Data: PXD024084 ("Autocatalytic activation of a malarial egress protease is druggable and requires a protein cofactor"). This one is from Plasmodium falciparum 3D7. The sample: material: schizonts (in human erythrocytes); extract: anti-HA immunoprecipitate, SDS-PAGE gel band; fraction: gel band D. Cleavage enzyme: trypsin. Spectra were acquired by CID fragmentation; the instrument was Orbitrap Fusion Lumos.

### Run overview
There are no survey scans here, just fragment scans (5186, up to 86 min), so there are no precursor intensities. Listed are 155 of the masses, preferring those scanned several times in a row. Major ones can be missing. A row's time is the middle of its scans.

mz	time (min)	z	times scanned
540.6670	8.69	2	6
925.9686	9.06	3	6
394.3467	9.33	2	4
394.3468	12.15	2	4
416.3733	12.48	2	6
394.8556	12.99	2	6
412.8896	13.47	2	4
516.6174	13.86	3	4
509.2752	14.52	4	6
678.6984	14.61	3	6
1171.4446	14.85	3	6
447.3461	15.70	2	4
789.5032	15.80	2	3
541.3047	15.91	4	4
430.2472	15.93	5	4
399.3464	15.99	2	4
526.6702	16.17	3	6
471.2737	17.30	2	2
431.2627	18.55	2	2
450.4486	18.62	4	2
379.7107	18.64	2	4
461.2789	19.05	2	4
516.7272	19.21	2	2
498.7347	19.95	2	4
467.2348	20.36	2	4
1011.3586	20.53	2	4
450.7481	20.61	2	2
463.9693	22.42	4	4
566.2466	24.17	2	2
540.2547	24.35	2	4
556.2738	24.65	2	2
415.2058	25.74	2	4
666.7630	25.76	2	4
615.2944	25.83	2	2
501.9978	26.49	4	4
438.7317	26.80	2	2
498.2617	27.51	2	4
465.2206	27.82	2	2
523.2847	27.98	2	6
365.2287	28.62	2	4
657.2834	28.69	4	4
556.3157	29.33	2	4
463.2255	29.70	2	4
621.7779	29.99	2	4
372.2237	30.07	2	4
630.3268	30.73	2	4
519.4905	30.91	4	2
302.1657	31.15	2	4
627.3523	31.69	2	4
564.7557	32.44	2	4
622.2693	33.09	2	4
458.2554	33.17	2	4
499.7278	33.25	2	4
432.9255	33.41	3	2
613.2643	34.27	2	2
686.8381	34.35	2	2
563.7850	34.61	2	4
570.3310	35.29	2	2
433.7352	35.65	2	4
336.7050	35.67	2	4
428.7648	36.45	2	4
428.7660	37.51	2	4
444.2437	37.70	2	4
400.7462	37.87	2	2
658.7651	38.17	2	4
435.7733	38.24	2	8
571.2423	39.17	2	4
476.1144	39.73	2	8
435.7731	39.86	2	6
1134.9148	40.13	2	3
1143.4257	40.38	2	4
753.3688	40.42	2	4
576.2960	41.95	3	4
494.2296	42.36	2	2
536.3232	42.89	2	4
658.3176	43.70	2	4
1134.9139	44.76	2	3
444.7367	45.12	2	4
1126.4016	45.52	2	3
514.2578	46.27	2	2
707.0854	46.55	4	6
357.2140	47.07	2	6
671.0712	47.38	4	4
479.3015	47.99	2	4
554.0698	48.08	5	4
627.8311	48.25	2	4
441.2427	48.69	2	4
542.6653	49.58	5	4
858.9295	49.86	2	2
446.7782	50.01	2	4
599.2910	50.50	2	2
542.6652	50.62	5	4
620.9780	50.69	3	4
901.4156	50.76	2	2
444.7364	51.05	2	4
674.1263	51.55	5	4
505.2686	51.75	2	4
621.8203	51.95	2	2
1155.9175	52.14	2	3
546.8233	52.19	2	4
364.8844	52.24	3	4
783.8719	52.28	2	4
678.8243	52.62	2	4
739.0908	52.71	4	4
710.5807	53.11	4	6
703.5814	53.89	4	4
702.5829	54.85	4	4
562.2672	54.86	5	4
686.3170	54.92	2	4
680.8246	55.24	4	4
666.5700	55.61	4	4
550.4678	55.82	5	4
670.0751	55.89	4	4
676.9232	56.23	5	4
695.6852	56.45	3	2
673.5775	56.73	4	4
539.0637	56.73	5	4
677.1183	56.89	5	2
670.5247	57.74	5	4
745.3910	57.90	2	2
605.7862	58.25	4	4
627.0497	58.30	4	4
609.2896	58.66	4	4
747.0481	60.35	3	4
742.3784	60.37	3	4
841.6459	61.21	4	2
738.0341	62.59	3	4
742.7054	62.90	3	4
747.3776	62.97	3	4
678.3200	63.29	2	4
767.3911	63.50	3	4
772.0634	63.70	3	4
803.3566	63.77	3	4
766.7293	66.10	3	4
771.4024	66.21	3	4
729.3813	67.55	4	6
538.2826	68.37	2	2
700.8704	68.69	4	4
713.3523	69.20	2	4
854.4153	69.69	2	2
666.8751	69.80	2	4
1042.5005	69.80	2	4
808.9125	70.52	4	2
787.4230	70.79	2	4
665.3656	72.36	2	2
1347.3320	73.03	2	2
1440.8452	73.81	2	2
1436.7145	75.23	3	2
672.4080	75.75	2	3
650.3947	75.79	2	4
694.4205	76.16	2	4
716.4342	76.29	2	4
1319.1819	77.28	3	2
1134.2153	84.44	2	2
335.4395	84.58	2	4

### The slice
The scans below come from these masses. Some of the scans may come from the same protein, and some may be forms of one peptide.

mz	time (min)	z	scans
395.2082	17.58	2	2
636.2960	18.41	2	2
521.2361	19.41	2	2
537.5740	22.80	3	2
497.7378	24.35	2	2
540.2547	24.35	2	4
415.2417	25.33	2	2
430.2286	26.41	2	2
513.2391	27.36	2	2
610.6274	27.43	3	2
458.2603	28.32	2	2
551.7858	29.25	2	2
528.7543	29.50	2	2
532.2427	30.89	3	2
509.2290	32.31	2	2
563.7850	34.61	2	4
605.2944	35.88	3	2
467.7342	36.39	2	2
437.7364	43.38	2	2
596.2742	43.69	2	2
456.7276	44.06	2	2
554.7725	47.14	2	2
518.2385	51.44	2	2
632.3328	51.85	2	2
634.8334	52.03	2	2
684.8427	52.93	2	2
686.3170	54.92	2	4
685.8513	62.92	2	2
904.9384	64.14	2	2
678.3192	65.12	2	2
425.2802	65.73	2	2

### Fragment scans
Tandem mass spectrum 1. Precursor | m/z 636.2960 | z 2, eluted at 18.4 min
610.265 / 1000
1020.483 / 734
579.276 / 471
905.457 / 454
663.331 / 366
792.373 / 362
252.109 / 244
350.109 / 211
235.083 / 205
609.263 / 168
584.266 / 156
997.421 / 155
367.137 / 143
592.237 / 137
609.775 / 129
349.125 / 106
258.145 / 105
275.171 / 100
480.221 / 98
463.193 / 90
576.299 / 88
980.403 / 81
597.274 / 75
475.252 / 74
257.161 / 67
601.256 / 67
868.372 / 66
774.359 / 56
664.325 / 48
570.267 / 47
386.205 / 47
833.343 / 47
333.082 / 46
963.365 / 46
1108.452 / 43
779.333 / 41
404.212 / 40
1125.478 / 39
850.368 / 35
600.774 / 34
Top hit: NHDLESTAEQK - 0.99
Peak labels:
y9: 1020.483
y10^2+: 579.276
y8: 905.457
y6: 663.331
y7: 792.373
b2: 252.109
b3-NH3: 350.109
b2-NH3: 235.083
b5: 609.263
b9: 997.421
b3: 367.137
b5-NH3: 592.237
b3-H2O: 349.125
y2-NH3: 258.145
y2: 275.171
b4: 480.221
b4-NH3: 463.193
y5: 576.299
b9-NH3: 980.403
y4: 475.252
y2-H2O: 257.161
b8: 868.372
y7-H2O: 774.359
y10-H2O^2+: 570.267
y3-H2O: 386.205
b10-NH3: 1108.452
b7-H2O: 779.333
y3: 404.212
b10: 1125.478
b8-H2O: 850.368

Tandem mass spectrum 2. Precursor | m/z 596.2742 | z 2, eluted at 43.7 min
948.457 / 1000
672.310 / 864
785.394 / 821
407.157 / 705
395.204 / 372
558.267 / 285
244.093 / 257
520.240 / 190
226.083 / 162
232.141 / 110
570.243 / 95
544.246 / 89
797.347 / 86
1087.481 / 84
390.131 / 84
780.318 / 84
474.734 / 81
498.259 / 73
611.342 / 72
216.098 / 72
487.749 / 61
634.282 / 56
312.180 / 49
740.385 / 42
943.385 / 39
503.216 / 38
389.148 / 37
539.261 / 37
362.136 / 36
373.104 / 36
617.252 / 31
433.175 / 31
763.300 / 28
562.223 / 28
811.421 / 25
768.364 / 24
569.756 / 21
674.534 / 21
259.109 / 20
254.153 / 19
Top hit: NEYLNYYGR - 0.99
Peak labels:
y7: 948.457
y5: 672.310
y6: 785.394
b3: 407.157
y3: 395.204
y4: 558.267
b2: 244.093
b4: 520.240
b2-H2O: 226.083
y2: 232.141
b6: 797.347
b3-NH3: 390.131
b6-NH3: 780.318
y7^2+: 474.734
a2: 216.098
b5: 634.282
b7-NH3: 943.385
b4-NH3: 503.216
b3-H2O: 389.148
b5-NH3: 617.252
y6-NH3: 768.364

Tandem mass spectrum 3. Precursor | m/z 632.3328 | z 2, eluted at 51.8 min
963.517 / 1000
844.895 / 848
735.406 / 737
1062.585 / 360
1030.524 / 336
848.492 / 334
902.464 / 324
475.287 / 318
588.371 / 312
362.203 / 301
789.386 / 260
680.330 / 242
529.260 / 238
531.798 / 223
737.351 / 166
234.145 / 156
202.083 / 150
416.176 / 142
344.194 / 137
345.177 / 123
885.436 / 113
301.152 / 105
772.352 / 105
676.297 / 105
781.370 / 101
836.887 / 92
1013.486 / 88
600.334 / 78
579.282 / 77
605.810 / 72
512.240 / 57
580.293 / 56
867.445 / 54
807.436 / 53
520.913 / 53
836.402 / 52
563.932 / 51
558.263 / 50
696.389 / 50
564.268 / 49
Top hit: SNVDIM[Oxidation]ILQSK - 0.99
Peak labels:
y8: 963.517
y6: 735.406
y9: 1062.585
b9: 1030.524
y7: 848.492
b8: 902.464
y4: 475.287
y5: 588.371
y3: 362.203
b7: 789.386
b5: 529.260
y9^2+: 531.798
y2: 234.145
b2: 202.083
b4: 416.176
y3-H2O: 344.194
y3-NH3: 345.177
b8-NH3: 885.436
b3: 301.152
b7-NH3: 772.352
b6: 676.297
prec-CH4SO^2+: 600.334
b5-NH3: 512.240

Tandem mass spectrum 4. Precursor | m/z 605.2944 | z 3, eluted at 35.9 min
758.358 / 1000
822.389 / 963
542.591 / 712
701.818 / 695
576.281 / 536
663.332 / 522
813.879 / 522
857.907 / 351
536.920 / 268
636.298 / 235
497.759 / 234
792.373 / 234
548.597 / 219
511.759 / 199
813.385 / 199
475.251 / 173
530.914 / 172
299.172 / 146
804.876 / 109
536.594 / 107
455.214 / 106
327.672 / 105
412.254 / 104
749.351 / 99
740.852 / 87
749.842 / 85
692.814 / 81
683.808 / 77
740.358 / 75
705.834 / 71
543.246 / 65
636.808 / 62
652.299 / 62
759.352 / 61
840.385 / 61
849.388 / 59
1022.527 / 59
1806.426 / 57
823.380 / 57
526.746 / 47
Compared with scan 1, the neutral mass is about 542.28 Da heavier. Shared peaks include that scan's y4, y6 and y7.
Top hit: VAQIMNHDLESTAEQK - 0.99
Peak labels:
y13^2+: 758.358
y14^2+: 822.389
y12^2+: 701.818
b10^2+: 576.281
y6: 663.332
y14-NH3^2+: 813.879
y15^2+: 857.907
y11^2+: 636.298
y7: 792.373
y14^3+: 548.597
b9^2+: 511.759
y14-H2O^2+: 813.385
y4: 475.251
b3: 299.172
b8^2+: 455.214
b4: 412.254
y13-H2O^2+: 749.351
y13-NH3^2+: 749.842
y12-H2O^2+: 692.814
b13^2+: 705.834
y15-NH3^2+: 849.388

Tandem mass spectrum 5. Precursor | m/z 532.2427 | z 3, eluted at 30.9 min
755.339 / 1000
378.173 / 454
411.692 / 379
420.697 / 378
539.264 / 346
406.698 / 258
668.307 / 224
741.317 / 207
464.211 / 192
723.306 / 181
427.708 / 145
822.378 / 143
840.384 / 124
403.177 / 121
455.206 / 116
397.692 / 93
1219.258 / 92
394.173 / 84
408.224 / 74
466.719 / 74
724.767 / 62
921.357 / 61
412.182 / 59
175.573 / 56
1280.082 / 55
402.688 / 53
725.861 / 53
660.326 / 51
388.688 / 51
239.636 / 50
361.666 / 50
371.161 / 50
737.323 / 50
Top hit: NVHSESSVSEMNFK - 0.90
Peak labels:
y6: 755.339
y6^2+: 378.173
b8-H2O^2+: 411.692
b8^2+: 420.697
y4: 539.264
y5: 668.307
b7: 741.317
b9^2+: 464.211
b7-H2O: 723.306
y7^2+: 427.708
b8-H2O: 822.378
b8: 840.384
b9-H2O^2+: 455.206
y3: 408.224
b8-NH3^2+: 412.182
b7^2+: 371.161
y6-H2O: 737.323

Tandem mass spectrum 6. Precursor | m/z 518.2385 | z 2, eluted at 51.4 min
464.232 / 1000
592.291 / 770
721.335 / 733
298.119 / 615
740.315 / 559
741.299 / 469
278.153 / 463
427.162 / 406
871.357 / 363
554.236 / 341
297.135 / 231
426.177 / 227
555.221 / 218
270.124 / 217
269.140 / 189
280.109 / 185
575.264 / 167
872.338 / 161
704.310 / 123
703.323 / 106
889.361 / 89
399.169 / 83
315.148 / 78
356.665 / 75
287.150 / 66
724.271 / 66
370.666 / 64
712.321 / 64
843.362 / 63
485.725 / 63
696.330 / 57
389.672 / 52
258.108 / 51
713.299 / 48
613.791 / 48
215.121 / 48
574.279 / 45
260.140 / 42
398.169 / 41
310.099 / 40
Top hit: QWEQWMK - 0.99
Peak labels:
y3: 464.232
y4: 592.291
y5: 721.335
b2-NH3: 298.119
b5-H2O: 740.315
b5-NH3: 741.299
y2: 278.153
b3-NH3: 427.162
b6-H2O: 871.357
b4-H2O: 554.236
b2-H2O: 297.135
b3-H2O: 426.177
b4-NH3: 555.221
y4-NH3: 575.264
b6-NH3: 872.338
y5-NH3: 704.310
y5-H2O: 703.323
b6: 889.361
b2: 315.148
a2: 287.150
EQ internal: 258.108
y4-H2O: 574.279

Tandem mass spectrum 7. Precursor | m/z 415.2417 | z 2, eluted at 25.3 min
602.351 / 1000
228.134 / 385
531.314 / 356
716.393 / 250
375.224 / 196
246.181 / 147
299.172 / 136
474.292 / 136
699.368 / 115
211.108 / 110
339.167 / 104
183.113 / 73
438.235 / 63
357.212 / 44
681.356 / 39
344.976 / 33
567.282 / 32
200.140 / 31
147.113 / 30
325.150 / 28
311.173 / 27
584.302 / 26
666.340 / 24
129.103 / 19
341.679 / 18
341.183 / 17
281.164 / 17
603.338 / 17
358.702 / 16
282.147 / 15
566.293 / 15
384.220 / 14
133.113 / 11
Top hit: INNIEVK - 0.99
Peak labels:
y5: 602.351
b2: 228.134
y6: 716.393
y3: 375.224
y2: 246.181
y6-NH3: 699.368
b2-NH3: 211.108
b4-NH3: 438.235
y3-H2O: 357.212
b5-NH3: 567.282
a2: 200.140
y1: 147.113
b3-NH3: 325.150
b5: 584.302
b6-NH3: 666.340
y1-H2O: 129.103
y6^2+: 358.702
b5-H2O: 566.293

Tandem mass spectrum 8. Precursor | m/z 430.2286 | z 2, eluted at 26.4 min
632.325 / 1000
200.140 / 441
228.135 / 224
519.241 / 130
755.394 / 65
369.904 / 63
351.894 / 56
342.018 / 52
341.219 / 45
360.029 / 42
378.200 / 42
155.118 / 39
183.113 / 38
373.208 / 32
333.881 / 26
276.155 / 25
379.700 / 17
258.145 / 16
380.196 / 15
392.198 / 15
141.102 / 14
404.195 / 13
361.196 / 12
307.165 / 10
Top hit: NILNEEK - 0.95
Peak labels:
y5: 632.325
a2: 200.140
b2: 228.135
y4: 519.241
b3: 341.219
y6^2+: 373.208
y2: 276.155
y2-H2O: 258.145

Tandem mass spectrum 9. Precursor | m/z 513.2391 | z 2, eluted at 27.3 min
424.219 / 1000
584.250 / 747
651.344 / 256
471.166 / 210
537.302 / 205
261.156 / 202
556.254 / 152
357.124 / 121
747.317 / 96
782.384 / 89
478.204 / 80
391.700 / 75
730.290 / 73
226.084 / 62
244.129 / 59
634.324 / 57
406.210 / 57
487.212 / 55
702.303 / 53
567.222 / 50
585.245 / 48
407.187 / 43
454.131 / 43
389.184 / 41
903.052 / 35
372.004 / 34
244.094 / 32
Top hit: ENMNIYNK - 0.99
Peak labels:
y3: 424.219
b5-H2O: 584.250
y5: 651.344
b4-H2O: 471.166
y4: 537.302
y2: 261.156
b3-H2O: 357.124
b6-H2O: 747.317
y6: 782.384
y6^2+: 391.700
b2-H2O: 226.084
y2-NH3: 244.129
y5-NH3: 634.324
y3-H2O: 406.210
y3-NH3: 407.187
b2: 244.094

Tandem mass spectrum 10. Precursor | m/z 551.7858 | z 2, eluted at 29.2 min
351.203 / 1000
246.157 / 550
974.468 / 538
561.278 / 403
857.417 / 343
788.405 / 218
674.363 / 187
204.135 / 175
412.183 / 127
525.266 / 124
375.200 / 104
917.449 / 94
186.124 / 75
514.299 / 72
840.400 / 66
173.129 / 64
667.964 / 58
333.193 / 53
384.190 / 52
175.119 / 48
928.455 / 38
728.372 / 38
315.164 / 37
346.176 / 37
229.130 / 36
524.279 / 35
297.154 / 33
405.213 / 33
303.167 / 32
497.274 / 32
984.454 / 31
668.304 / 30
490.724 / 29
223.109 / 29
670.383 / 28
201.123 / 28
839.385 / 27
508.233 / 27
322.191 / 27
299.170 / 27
Top hit: KGENIWEAR - 0.99
Peak labels:
y2: 246.157
y8: 974.468
y4: 561.278
b7: 857.417
y6: 788.405
y5: 674.363
b4-NH3: 412.183
b5-NH3: 525.266
y3: 375.200
y7: 917.449
b2: 186.124
y1: 175.119
b8: 928.455
b6: 728.372
b3: 315.164
y2-NH3: 229.130
b5-H2O: 524.279
b3-H2O: 297.154

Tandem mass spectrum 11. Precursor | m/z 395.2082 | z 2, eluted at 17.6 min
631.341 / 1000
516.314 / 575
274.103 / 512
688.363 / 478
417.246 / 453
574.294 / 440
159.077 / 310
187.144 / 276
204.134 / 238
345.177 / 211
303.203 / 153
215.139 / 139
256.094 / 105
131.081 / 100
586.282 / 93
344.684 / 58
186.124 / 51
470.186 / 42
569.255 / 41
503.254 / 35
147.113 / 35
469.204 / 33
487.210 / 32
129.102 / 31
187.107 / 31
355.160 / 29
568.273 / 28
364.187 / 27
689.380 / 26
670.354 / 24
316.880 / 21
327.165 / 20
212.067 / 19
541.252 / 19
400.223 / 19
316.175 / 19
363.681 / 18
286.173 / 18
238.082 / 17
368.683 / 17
Top hit: TGDVNVGK - 0.99
Peak labels:
y6: 631.341
y5: 516.314
b3: 274.103
y7: 688.363
y4: 417.246
b2: 159.077
y2: 204.134
y3: 303.203
b3-H2O: 256.094
a2: 131.081
b6: 586.282
y7^2+: 344.684
y2-H2O: 186.124
b5-NH3: 470.186
b6-NH3: 569.255
y1: 147.113
b5-H2O: 469.204
b5: 487.210
y1-H2O: 129.102
y2-NH3: 187.107
b4-H2O: 355.160
b6-H2O: 568.273
y7-H2O: 670.354
y4-NH3: 400.223
y6^2+: 316.175
y3-NH3: 286.173

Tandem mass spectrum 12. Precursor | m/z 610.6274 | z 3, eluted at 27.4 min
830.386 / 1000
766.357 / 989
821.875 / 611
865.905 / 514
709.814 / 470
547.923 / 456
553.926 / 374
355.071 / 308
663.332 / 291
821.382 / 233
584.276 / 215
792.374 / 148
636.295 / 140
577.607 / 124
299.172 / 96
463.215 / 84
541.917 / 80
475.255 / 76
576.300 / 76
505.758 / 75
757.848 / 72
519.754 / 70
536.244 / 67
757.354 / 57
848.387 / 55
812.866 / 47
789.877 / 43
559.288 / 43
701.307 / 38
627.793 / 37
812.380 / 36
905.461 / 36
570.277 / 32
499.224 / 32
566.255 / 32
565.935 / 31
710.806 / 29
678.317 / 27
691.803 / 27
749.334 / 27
Compared with scan 4, the neutral mass is about 16.00 Da heavier. Shared peaks include that scan's b3, y4, y6, y7 and y11^2+. Moved by the same mass, divided by the ion's charge: that scan's b8^2+ to 463.215, b9^2+ to 519.754, b10^2+ to 584.276, y12^2+ to 709.814, y13^2+ to 766.357.
Top hit: VAQIM[Oxidation]NHDLESTAEQK - 0.99
Peak labels:
y14^2+: 830.386
y13^2+: 766.357
y14-NH3^2+: 821.875
y15^2+: 865.905
y12^2+: 709.814
y14^3+: 553.926
y6: 663.332
y14-H2O^2+: 821.382
b10^2+: 584.276
y7: 792.374
y11^2+: 636.295
y15^3+: 577.607
b3: 299.172
b8^2+: 463.215
y4: 475.255
y5: 576.300
y13-NH3^2+: 757.848
b9^2+: 519.754
y13-H2O^2+: 757.354
b5: 559.288
y12-NH3^2+: 701.307
b11^2+: 627.793
y8: 905.461
b12^2+: 678.317

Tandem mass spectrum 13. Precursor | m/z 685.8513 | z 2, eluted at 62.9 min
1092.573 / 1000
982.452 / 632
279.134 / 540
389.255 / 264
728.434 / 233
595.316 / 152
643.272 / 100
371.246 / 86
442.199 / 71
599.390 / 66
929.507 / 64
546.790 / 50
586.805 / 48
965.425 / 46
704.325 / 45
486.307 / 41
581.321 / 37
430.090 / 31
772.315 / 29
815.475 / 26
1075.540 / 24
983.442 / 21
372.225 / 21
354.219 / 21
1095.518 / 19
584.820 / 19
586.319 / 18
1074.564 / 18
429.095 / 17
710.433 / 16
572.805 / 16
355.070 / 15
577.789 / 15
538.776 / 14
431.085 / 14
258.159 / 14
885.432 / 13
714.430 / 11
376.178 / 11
Top hit: KFLPLESNYPY - 0.99
Peak labels:
b9: 1092.573
y8: 982.452
y2: 279.134
b3: 389.255
b6: 728.434
b10^2+: 595.316
y5: 643.272
b3-H2O: 371.246
y3: 442.199
b5: 599.390
b8: 929.507
b9^2+: 546.790
b10-NH3^2+: 586.805
y8-NH3: 965.425
PLESNY internal: 704.325
b4: 486.307
y6: 772.315
b9-NH3: 1075.540
b3-NH3: 372.225
b9-H2O: 1074.564
b2-H2O: 258.159

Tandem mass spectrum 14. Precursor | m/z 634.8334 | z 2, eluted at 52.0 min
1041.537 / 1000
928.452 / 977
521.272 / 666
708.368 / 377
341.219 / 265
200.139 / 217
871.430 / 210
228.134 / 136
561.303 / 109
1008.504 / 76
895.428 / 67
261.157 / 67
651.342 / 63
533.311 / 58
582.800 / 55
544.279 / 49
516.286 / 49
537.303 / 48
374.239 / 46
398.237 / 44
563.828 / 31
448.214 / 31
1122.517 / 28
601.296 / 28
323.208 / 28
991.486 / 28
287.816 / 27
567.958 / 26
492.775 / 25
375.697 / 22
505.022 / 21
Top hit: NIIGYGNYINK - 0.99
Peak labels:
y9: 1041.537
y8: 928.452
y9^2+: 521.272
y6: 708.368
b3: 341.219
a2: 200.139
y7: 871.430
b2: 228.134
b5: 561.303
b8: 895.428
y2: 261.157
y5: 651.342
a5: 533.311
b5-NH3: 544.279
y4: 537.303
y3: 374.239
b4: 398.237
b6-NH3: 601.296
b3-H2O: 323.208
b9-NH3: 991.486

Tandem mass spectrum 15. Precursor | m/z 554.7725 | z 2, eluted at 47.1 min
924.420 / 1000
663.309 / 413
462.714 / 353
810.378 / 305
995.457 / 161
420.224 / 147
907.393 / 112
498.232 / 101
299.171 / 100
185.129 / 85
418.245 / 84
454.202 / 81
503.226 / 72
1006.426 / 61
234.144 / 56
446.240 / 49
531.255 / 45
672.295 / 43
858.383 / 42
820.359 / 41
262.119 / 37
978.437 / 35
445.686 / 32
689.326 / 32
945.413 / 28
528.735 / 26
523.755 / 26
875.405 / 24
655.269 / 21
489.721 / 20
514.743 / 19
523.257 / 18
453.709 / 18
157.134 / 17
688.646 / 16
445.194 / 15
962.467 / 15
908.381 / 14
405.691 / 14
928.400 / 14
Top hit: LANFNEWSK - 0.99
Peak labels:
y7: 924.420
y5: 663.309
y7^2+: 462.714
y6: 810.378
y8: 995.457
y3: 420.224
y7-NH3: 907.393
y8^2+: 498.232
b3: 299.171
b2: 185.129
a4: 418.245
y7-NH3^2+: 454.202
y2: 234.144
b4: 446.240
y4-H2O: 531.255
b6-NH3: 672.295
b7-NH3: 858.383
NF internal: 262.119
y8-NH3: 978.437
b6: 689.326
b8-NH3: 945.413
b7: 875.405
y8-NH3^2+: 489.721
y7-H2O^2+: 453.709
a2: 157.134
y6^2+: 405.691

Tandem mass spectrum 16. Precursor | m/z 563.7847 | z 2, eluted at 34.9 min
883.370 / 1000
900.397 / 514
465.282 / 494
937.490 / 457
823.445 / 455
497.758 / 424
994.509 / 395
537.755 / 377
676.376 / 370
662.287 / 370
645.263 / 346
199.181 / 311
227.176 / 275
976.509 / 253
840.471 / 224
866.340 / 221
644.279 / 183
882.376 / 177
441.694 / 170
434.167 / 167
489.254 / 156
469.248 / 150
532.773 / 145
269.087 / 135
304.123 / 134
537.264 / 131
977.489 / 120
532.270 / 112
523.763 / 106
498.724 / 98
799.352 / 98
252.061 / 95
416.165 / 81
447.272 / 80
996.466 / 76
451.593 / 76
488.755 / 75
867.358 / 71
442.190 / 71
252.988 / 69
Top hit: IITHPNFNGN - 0.99
Peak labels:
y8-NH3: 883.370
y8: 900.397
b4: 465.282
b8: 937.490
b7: 823.445
b9^2+: 497.758
b9: 994.509
b6: 676.376
y6: 662.287
y6-NH3: 645.263
a2: 199.181
b2: 227.176
b9-H2O: 976.509
y8-H2O^2+: 441.694
y4-NH3: 434.167
b8^2+: 469.248
y3: 304.123
b9-NH3: 977.489
y7: 799.352
b4-H2O: 447.272
b9-H2O^2+: 488.755
y8-NH3^2+: 442.190

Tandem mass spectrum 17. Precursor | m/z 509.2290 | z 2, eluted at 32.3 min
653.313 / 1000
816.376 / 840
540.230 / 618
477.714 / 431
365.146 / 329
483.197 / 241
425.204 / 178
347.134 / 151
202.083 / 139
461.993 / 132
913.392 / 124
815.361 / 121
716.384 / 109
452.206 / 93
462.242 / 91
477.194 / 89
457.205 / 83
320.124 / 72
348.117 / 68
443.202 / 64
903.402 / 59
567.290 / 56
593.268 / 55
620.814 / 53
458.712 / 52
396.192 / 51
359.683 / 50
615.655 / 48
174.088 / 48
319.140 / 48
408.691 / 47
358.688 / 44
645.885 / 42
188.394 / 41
Top hit: NSYIDYDK - 0.99
Peak labels:
y5: 653.313
y6: 816.376
y4: 540.230
b3: 365.146
y3: 425.204
b3-H2O: 347.134
b2: 202.083
y7^2+: 452.206
b3-NH3: 348.117
y7-H2O^2+: 443.202
y7: 903.402
a2: 174.088
y6^2+: 408.691

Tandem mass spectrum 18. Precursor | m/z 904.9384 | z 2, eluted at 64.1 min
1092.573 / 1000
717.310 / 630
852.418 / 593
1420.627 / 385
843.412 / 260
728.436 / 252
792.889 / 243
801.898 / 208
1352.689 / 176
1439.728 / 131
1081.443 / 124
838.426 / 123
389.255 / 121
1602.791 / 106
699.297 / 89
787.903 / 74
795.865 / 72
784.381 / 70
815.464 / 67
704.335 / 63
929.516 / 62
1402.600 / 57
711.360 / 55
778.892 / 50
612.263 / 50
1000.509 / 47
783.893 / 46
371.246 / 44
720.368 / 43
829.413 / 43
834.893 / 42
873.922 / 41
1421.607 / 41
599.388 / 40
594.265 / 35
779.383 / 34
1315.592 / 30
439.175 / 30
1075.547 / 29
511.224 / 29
Relative to scan 13, the neutral mass is about 438.17 Da heavier. The peaks in common include that scan's b3, b5, b6, b8 and b9. Shifted by that mass: that scan's y2 to 717.310 (y6 here), y5 to 1081.443 (y9 here), y8 to 1420.627 (y12 here).
Top hit: KFLPLESNYPYSYTS - 0.99
Peak labels:
b9: 1092.573
y6: 717.310
b14^2+: 852.418
y12: 1420.627
b14-H2O^2+: 843.412
b6: 728.436
b13-H2O^2+: 792.889
b13^2+: 801.898
b11: 1352.689
b12: 1439.728
y9: 1081.443
b3: 389.255
b13: 1602.791
y6-H2O: 699.297
b7: 815.464
b8: 929.516
y12-H2O: 1402.600
b12-H2O^2+: 711.360
PYSYT internal: 612.263
b3-H2O: 371.246
b12^2+: 720.368
b5: 599.388
y4-H2O: 439.175
b9-NH3: 1075.547

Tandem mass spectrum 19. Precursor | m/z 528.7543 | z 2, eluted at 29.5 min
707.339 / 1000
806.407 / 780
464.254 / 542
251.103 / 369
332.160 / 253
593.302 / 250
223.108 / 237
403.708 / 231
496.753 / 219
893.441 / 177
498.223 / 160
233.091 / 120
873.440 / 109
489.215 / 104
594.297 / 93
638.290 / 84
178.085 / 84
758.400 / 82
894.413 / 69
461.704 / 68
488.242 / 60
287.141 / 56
Top hit: YSVNEGM[Oxidation]LK - 0.99
Peak labels:
y6: 707.339
y7: 806.407
y4: 464.254
b2: 251.103
b3-H2O: 332.160
y5: 593.302
a2: 223.108
y7^2+: 403.708
prec-CH4SO^2+: 496.753
y8: 893.441
b2-H2O: 233.091

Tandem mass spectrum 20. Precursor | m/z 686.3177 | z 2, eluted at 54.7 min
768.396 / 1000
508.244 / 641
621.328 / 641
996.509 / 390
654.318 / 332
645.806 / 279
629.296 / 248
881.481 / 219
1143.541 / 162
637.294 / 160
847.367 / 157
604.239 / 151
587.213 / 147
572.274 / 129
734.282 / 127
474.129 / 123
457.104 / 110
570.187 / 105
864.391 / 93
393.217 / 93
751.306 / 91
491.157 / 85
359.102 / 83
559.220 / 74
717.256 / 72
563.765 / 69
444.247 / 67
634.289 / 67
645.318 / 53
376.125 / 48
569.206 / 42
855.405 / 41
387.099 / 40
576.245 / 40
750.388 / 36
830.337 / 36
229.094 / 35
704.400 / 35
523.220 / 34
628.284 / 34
Top hit: NNM[Oxidation]DLFIDM[Oxidation]VK - 0.99
Peak labels:
y6: 768.396
y4: 508.244
y5: 621.328
y8: 996.509
prec-CH4SO^2+: 654.318
y10^2+: 629.296
y7: 881.481
y9: 1143.541
b7-NH3: 847.367
b5: 604.239
b5-NH3: 587.213
y9^2+: 572.274
b6-NH3: 734.282
b4-NH3: 474.129
b7: 864.391
y3: 393.217
b6: 751.306
b4: 491.157
b3-NH3: 359.102
y9-NH3^2+: 563.765
y4-CH4SO: 444.247
b3: 376.125
a5: 576.245
y6-H2O: 750.388
b2: 229.094
y6-CH4SO: 704.400
M[Oxidation]DLF internal: 523.220

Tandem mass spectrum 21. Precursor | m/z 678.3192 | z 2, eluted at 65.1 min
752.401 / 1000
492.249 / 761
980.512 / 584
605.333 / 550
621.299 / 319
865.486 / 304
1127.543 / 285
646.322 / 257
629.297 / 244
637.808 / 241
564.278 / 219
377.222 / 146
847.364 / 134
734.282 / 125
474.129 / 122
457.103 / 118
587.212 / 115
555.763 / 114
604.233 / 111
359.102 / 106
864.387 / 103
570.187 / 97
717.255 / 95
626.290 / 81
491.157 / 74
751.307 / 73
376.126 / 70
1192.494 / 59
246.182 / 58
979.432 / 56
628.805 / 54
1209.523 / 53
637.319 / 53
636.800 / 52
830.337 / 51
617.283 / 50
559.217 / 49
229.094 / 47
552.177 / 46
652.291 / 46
Compared with scan 20, the neutral mass is about 16.00 Da lighter. Shared peaks include scan 20's b2, b3, b4, b5, b6 and b7. Shifted by that mass: scan 20's y3 to 377.222, y4 to 492.249, y5 to 605.333, y6 to 752.401, y7 to 865.486.
Top hit: NNM[Oxidation]DLFIDMVK - 0.99
Peak labels:
y6: 752.401
y4: 492.249
y8: 980.512
y5: 605.333
y10^2+: 621.299
y7: 865.486
y9: 1127.543
prec-CH4SO^2+: 646.322
y9^2+: 564.278
y3: 377.222
b7-NH3: 847.364
b6-NH3: 734.282
b4-NH3: 474.129
b5-NH3: 587.212
y9-NH3^2+: 555.763
b5: 604.233
b3-NH3: 359.102
b7: 864.387
b4: 491.157
b6: 751.307
b3: 376.126
b10-NH3: 1192.494
y2: 246.182
b8: 979.432
b10: 1209.523
b2: 229.094

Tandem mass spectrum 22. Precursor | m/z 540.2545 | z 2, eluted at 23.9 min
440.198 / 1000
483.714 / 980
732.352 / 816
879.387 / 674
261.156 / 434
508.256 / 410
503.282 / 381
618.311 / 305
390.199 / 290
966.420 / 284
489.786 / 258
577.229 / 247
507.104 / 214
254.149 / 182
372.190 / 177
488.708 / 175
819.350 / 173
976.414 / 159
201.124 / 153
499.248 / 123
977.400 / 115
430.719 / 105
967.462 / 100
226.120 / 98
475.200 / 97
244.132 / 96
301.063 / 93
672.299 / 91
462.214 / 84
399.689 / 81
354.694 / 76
Top hit: LSM[Oxidation]NDLENK - 0.99
Peak labels:
y7^2+: 440.198
y8^2+: 483.714
y6: 732.352
y7: 879.387
y2: 261.156
prec-CH4SO^2+: 508.256
y4: 503.282
y5: 618.311
y3: 390.199
y8: 966.420
b5: 577.229
y3-H2O: 372.190
b7: 819.350
b2: 201.124
y8-NH3^2+: 475.200
y2-NH3: 244.132
b6-H2O: 672.299

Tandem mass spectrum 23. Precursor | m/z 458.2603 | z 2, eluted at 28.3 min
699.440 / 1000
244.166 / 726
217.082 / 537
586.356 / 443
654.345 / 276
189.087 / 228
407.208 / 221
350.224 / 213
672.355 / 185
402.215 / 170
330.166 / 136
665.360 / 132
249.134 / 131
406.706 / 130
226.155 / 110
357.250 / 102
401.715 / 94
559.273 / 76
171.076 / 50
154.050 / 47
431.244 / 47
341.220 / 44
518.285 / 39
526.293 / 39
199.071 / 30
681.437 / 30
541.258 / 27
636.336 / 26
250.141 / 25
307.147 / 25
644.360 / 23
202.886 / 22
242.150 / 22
Top hit: SEIQTIPK - 0.90
Peak labels:
y6: 699.440
y2: 244.166
b2: 217.082
y5: 586.356
b6-H2O: 654.345
a2: 189.087
y6^2+: 350.224
b6: 672.355
b3: 330.166
y2-H2O: 226.155
y3: 357.250
b5: 559.273
y6-H2O^2+: 341.220
b2-H2O: 199.071
b5-H2O: 541.258
a6: 644.360
IQ internal: 242.150

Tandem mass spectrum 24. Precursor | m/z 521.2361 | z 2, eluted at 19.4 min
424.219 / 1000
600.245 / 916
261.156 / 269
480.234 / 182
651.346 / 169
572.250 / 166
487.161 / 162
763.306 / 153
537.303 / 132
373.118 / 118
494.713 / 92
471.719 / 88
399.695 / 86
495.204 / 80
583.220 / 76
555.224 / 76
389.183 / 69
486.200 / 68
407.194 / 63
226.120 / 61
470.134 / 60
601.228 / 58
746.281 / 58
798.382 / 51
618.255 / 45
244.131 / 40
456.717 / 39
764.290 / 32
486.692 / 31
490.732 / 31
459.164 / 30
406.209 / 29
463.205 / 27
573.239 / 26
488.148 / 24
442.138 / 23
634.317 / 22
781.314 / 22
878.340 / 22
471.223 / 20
Against scan 9, this peptide measures about 15.99 Da heavier. Shared peaks include that scan's y2, y3, y4 and y5. Moved by the same mass, divided by the ion's charge: scan 9's y6 to 798.382, y6^2+ to 399.695.
Top hit: ENM[Oxidation]NIYNK - 0.99
Peak labels:
y3: 424.219
b5-H2O: 600.245
y2: 261.156
y5: 651.346
b4-H2O: 487.161
b6-H2O: 763.306
y4: 537.303
b3-H2O: 373.118
y6^2+: 399.695
y3-NH3: 407.194
b5-NH3: 601.228
y6: 798.382
b5: 618.255
y2-NH3: 244.131
y7^2+: 456.717
b6-NH3: 764.290
y3-H2O: 406.209
b4-NH3: 488.148
y5-NH3: 634.317
b6: 781.314
b7-NH3: 878.340

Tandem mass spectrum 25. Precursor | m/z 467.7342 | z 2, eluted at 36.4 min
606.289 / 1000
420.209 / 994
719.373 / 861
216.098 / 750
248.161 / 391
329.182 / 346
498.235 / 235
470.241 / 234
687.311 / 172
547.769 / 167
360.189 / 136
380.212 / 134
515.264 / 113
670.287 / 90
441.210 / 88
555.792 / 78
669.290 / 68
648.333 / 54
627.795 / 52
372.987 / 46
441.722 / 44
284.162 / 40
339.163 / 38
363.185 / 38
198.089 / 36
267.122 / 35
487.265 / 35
Top hit: TNLWGDTK - 0.99
Peak labels:
y5: 606.289
y4: 420.209
y6: 719.373
b2: 216.098
y2: 248.161
b3: 329.182
b4-NH3: 498.235
b6: 687.311
y6^2+: 360.189
b4: 515.264
b6-NH3: 670.287
y3: 363.185
b2-H2O: 198.089
a4: 487.265

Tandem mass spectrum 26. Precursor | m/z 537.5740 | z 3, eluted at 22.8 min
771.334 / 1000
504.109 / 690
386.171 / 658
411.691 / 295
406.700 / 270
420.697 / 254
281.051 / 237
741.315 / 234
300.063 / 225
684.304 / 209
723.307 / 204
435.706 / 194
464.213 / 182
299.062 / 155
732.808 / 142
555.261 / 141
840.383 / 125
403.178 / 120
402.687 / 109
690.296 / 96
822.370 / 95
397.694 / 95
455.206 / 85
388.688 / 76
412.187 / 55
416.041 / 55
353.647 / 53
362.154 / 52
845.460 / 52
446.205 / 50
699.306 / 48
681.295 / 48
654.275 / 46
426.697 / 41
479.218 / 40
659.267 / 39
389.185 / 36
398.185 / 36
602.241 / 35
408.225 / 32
Relative to scan 5, the neutral mass is about 15.99 Da heavier. Recurring here: that scan's b7, b8, b8^2+, b9^2+ and y3. Shifted by that mass, divided by the ion's charge: scan 5's y4 to 555.261, y5 to 684.304, y6 to 771.334, y6^2+ to 386.171, y7^2+ to 435.706.
Top hit: NVHSESSVSEM[Oxidation]NFK - 0.99
Peak labels:
y6: 771.334
y6^2+: 386.171
b8-H2O^2+: 411.691
b8^2+: 420.697
b7: 741.315
y5: 684.304
b7-H2O: 723.307
y7^2+: 435.706
b9^2+: 464.213
b13^2+: 732.808
y4: 555.261
b8: 840.383
y12-H2O^2+: 690.296
b8-H2O: 822.370
b9-H2O^2+: 455.206
b8-NH3^2+: 412.187
b7-H2O^2+: 362.154
y12^2+: 699.306
y7-H2O^2+: 426.697
y8^2+: 479.218
b12^2+: 659.267
y3: 408.225

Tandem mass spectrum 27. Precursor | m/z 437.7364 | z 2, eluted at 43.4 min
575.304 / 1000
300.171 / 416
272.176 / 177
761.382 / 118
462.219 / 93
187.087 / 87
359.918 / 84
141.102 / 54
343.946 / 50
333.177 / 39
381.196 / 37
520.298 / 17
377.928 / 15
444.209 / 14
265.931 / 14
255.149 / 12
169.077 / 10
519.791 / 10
Top hit: LWLEGEK - 0.98
Peak labels:
y5: 575.304
b2: 300.171
a2: 272.176
y6: 761.382
y4: 462.219
y3: 333.177
y6^2+: 381.196
y4-H2O: 444.209

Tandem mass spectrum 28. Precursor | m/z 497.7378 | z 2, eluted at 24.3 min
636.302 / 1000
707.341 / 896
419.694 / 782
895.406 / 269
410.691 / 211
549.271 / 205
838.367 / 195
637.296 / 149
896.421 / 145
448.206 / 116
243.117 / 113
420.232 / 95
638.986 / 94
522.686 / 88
Top hit: VGMASEC[Propionamide]VK - 0.75
Peak labels:
y5: 636.302
y6: 707.341
y7^2+: 419.694
y8: 895.406
y7-H2O^2+: 410.691
y4: 549.271
y8^2+: 448.206
y3: 420.232

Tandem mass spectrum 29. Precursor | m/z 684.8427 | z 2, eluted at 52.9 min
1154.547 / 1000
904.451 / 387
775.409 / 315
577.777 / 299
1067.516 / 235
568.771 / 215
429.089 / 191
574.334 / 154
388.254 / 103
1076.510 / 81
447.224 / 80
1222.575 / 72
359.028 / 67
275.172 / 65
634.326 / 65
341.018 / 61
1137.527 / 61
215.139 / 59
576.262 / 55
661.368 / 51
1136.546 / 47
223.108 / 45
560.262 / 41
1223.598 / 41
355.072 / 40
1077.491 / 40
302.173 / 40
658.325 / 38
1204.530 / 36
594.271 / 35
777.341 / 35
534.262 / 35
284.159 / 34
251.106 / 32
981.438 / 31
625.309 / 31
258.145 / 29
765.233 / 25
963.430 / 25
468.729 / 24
Top hit: TLSYENSWIQK - 0.99
Peak labels:
y9: 1154.547
y7: 904.451
y6: 775.409
y9^2+: 577.777
y8: 1067.516
y9-H2O^2+: 568.771
y4: 574.334
y3: 388.254
b9-H2O: 1076.510
b4-H2O: 447.224
b10: 1222.575
y2: 275.172
y10^2+: 634.326
y9-NH3: 1137.527
b2: 215.139
b5-H2O: 576.262
y5: 661.368
y9-H2O: 1136.546
b9-NH3: 1077.491
b3: 302.173
b5: 594.271
b7-H2O: 777.341
y8^2+: 534.262
b3-H2O: 284.159
b8: 981.438
y10-H2O^2+: 625.309
y2-NH3: 258.145
b8-H2O: 963.430

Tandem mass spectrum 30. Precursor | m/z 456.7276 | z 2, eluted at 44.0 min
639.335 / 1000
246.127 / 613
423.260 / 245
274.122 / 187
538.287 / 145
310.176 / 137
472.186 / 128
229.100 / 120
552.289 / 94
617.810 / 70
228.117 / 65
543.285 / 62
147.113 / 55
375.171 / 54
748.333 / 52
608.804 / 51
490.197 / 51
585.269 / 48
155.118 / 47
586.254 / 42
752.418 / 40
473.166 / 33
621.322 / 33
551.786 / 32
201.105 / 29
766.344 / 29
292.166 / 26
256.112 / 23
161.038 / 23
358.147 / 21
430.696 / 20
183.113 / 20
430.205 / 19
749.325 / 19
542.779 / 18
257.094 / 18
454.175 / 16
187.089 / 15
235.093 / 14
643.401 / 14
Top hit: C[Carbamidomethyl]LTDLYK - 0.99
Peak labels:
y5: 639.335
a2: 246.127
y3: 423.260
b2: 274.122
y4: 538.287
y2: 310.176
b4-H2O: 472.186
y1: 147.113
b3: 375.171
b6-H2O: 748.333
b4: 490.197
b5-H2O: 585.269
y6: 752.418
y5-H2O: 621.322
b6: 766.344
y2-H2O: 292.166
b2-H2O: 256.112

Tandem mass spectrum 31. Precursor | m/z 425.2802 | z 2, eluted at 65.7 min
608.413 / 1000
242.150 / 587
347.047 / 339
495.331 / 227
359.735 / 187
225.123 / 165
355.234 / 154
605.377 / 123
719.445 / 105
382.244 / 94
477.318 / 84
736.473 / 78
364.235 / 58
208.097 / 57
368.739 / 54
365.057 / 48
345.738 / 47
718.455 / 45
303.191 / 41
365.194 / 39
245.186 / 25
Top hit: IQILHIL - 0.98
Peak labels:
y5: 608.413
b2: 242.150
y4: 495.331
b6^2+: 359.735
b2-NH3: 225.123
b3: 355.234
b5: 605.377
y6-NH3: 719.445
y3: 382.244
y4-H2O: 477.318
y6: 736.473
y3-H2O: 364.235
y6^2+: 368.739
b6: 718.455
b5^2+: 303.191
y2: 245.186

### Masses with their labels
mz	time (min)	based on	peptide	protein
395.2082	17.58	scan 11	TGDVNVGK	Sporozoite and liver stage tryptophan-rich protein, putative (Q8IBD1)
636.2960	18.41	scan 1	NHDLESTAEQK	Sporozoite and liver stage tryptophan-rich protein, putative (Q8IBD1)
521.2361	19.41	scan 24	ENM[Oxidation]NIYNK	Sporozoite and liver stage tryptophan-rich protein, putative (Q8IBD1)
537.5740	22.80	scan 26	NVHSESSVSEM[Oxidation]NFK	Exported lipase 2 (Q8IK20)
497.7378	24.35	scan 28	VGMASEC[Propionamide]VK (uncertain)	Exported lipase 2 (Q8IK20), if the peptide is right
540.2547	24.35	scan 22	LSM[Oxidation]NDLENK	Ring-infected erythrocyte surface antigen (Q8I0U6)
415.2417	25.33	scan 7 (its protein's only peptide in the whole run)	INNIEVK	Zinc finger protein, putative (Q8I2L0) (rests on one peptide)
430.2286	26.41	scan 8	NILNEEK	Exported lipase 2 (Q8IK20)
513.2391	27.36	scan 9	ENMNIYNK	Sporozoite and liver stage tryptophan-rich protein, putative (Q8IBD1)
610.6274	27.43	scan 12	VAQIM[Oxidation]NHDLESTAEQK	Sporozoite and liver stage tryptophan-rich protein, putative (Q8IBD1)
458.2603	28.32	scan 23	SEIQTIPK	RNA-binding protein, putative (Q8IIQ7)
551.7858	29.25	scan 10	KGENIWEAR	RNA-binding protein, putative (Q8IIQ7)
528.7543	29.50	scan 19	YSVNEGM[Oxidation]LK	Ring-infected erythrocyte surface antigen (Q8IHN1)
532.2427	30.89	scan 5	NVHSESSVSEMNFK	Exported lipase 2 (Q8IK20)
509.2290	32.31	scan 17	NSYIDYDK	RNA-binding protein, putative (Q8IIQ7)
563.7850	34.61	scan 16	IITHPNFNGN	Trypsin (P00761) of Sus scrofa, a contaminant
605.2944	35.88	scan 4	VAQIMNHDLESTAEQK	Sporozoite and liver stage tryptophan-rich protein, putative (Q8IBD1)
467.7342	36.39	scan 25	TNLWGDTK	SERA6
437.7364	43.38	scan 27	LWLEGEK	Sporozoite and liver stage tryptophan-rich protein, putative (Q8IBD1)
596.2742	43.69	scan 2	NEYLNYYGR	Exported lipase 2 (Q8IK20)
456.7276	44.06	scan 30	C[Carbamidomethyl]LTDLYK	SERA6
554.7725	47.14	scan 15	LANFNEWSK	Sporozoite and liver stage tryptophan-rich protein, putative (Q8IBD1)
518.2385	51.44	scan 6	QWEQWMK	Sporozoite and liver stage tryptophan-rich protein, putative (Q8IBD1)
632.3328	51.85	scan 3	SNVDIM[Oxidation]ILQSK	Exported lipase 2 (Q8IK20)
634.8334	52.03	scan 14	NIIGYGNYINK	SERA6
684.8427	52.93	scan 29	TLSYENSWIQK	Exported lipase 2 (Q8IK20)
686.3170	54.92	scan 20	NNM[Oxidation]DLFIDM[Oxidation]VK	SERA6
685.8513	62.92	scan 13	KFLPLESNYPY	SERA6
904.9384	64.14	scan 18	KFLPLESNYPYSYTS	SERA6
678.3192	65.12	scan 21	NNM[Oxidation]DLFIDMVK	SERA6
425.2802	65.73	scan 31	IQILHIL	SERA6

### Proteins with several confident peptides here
- Scans 1, 4, 6, 9, 11, 12, 15, 24 and 27: 7 peptides of Sporozoite and liver stage tryptophan-rich protein, putative (PF3D7_0830500, Q8IBD1). These scans cover residues 192-198, 246-252, 348-355, 367-375, 461-468 and 634-649 of its 675 residues.
- Scans 2, 3, 5, 8, 26 and 29: 5 peptides of Exported lipase 2 (PF3D7_1001600, Q8IK20). These scans cover residues 198-204, 257-265, 333-346, 388-398 and 581-591 of its 763 residues. Scan 28 may belong here too.
- Scans 10, 17 and 23: 3 peptides of RNA-binding protein, putative (PF3D7_1110400, Q8IIQ7). These scans cover residues 1061-1069, 1368-1375 and 1446-1453 of its 1483 residues.
- Scans 13, 14, 18, 20, 21, 25, 30 and 31: 7 peptides of Serine-repeat antigen protein 6 (SERA6, Q9TY96). These scans cover residues 701-715, 728-735, 761-771, 813-823, 949-955 and 1016-1022 of its 1031 residues.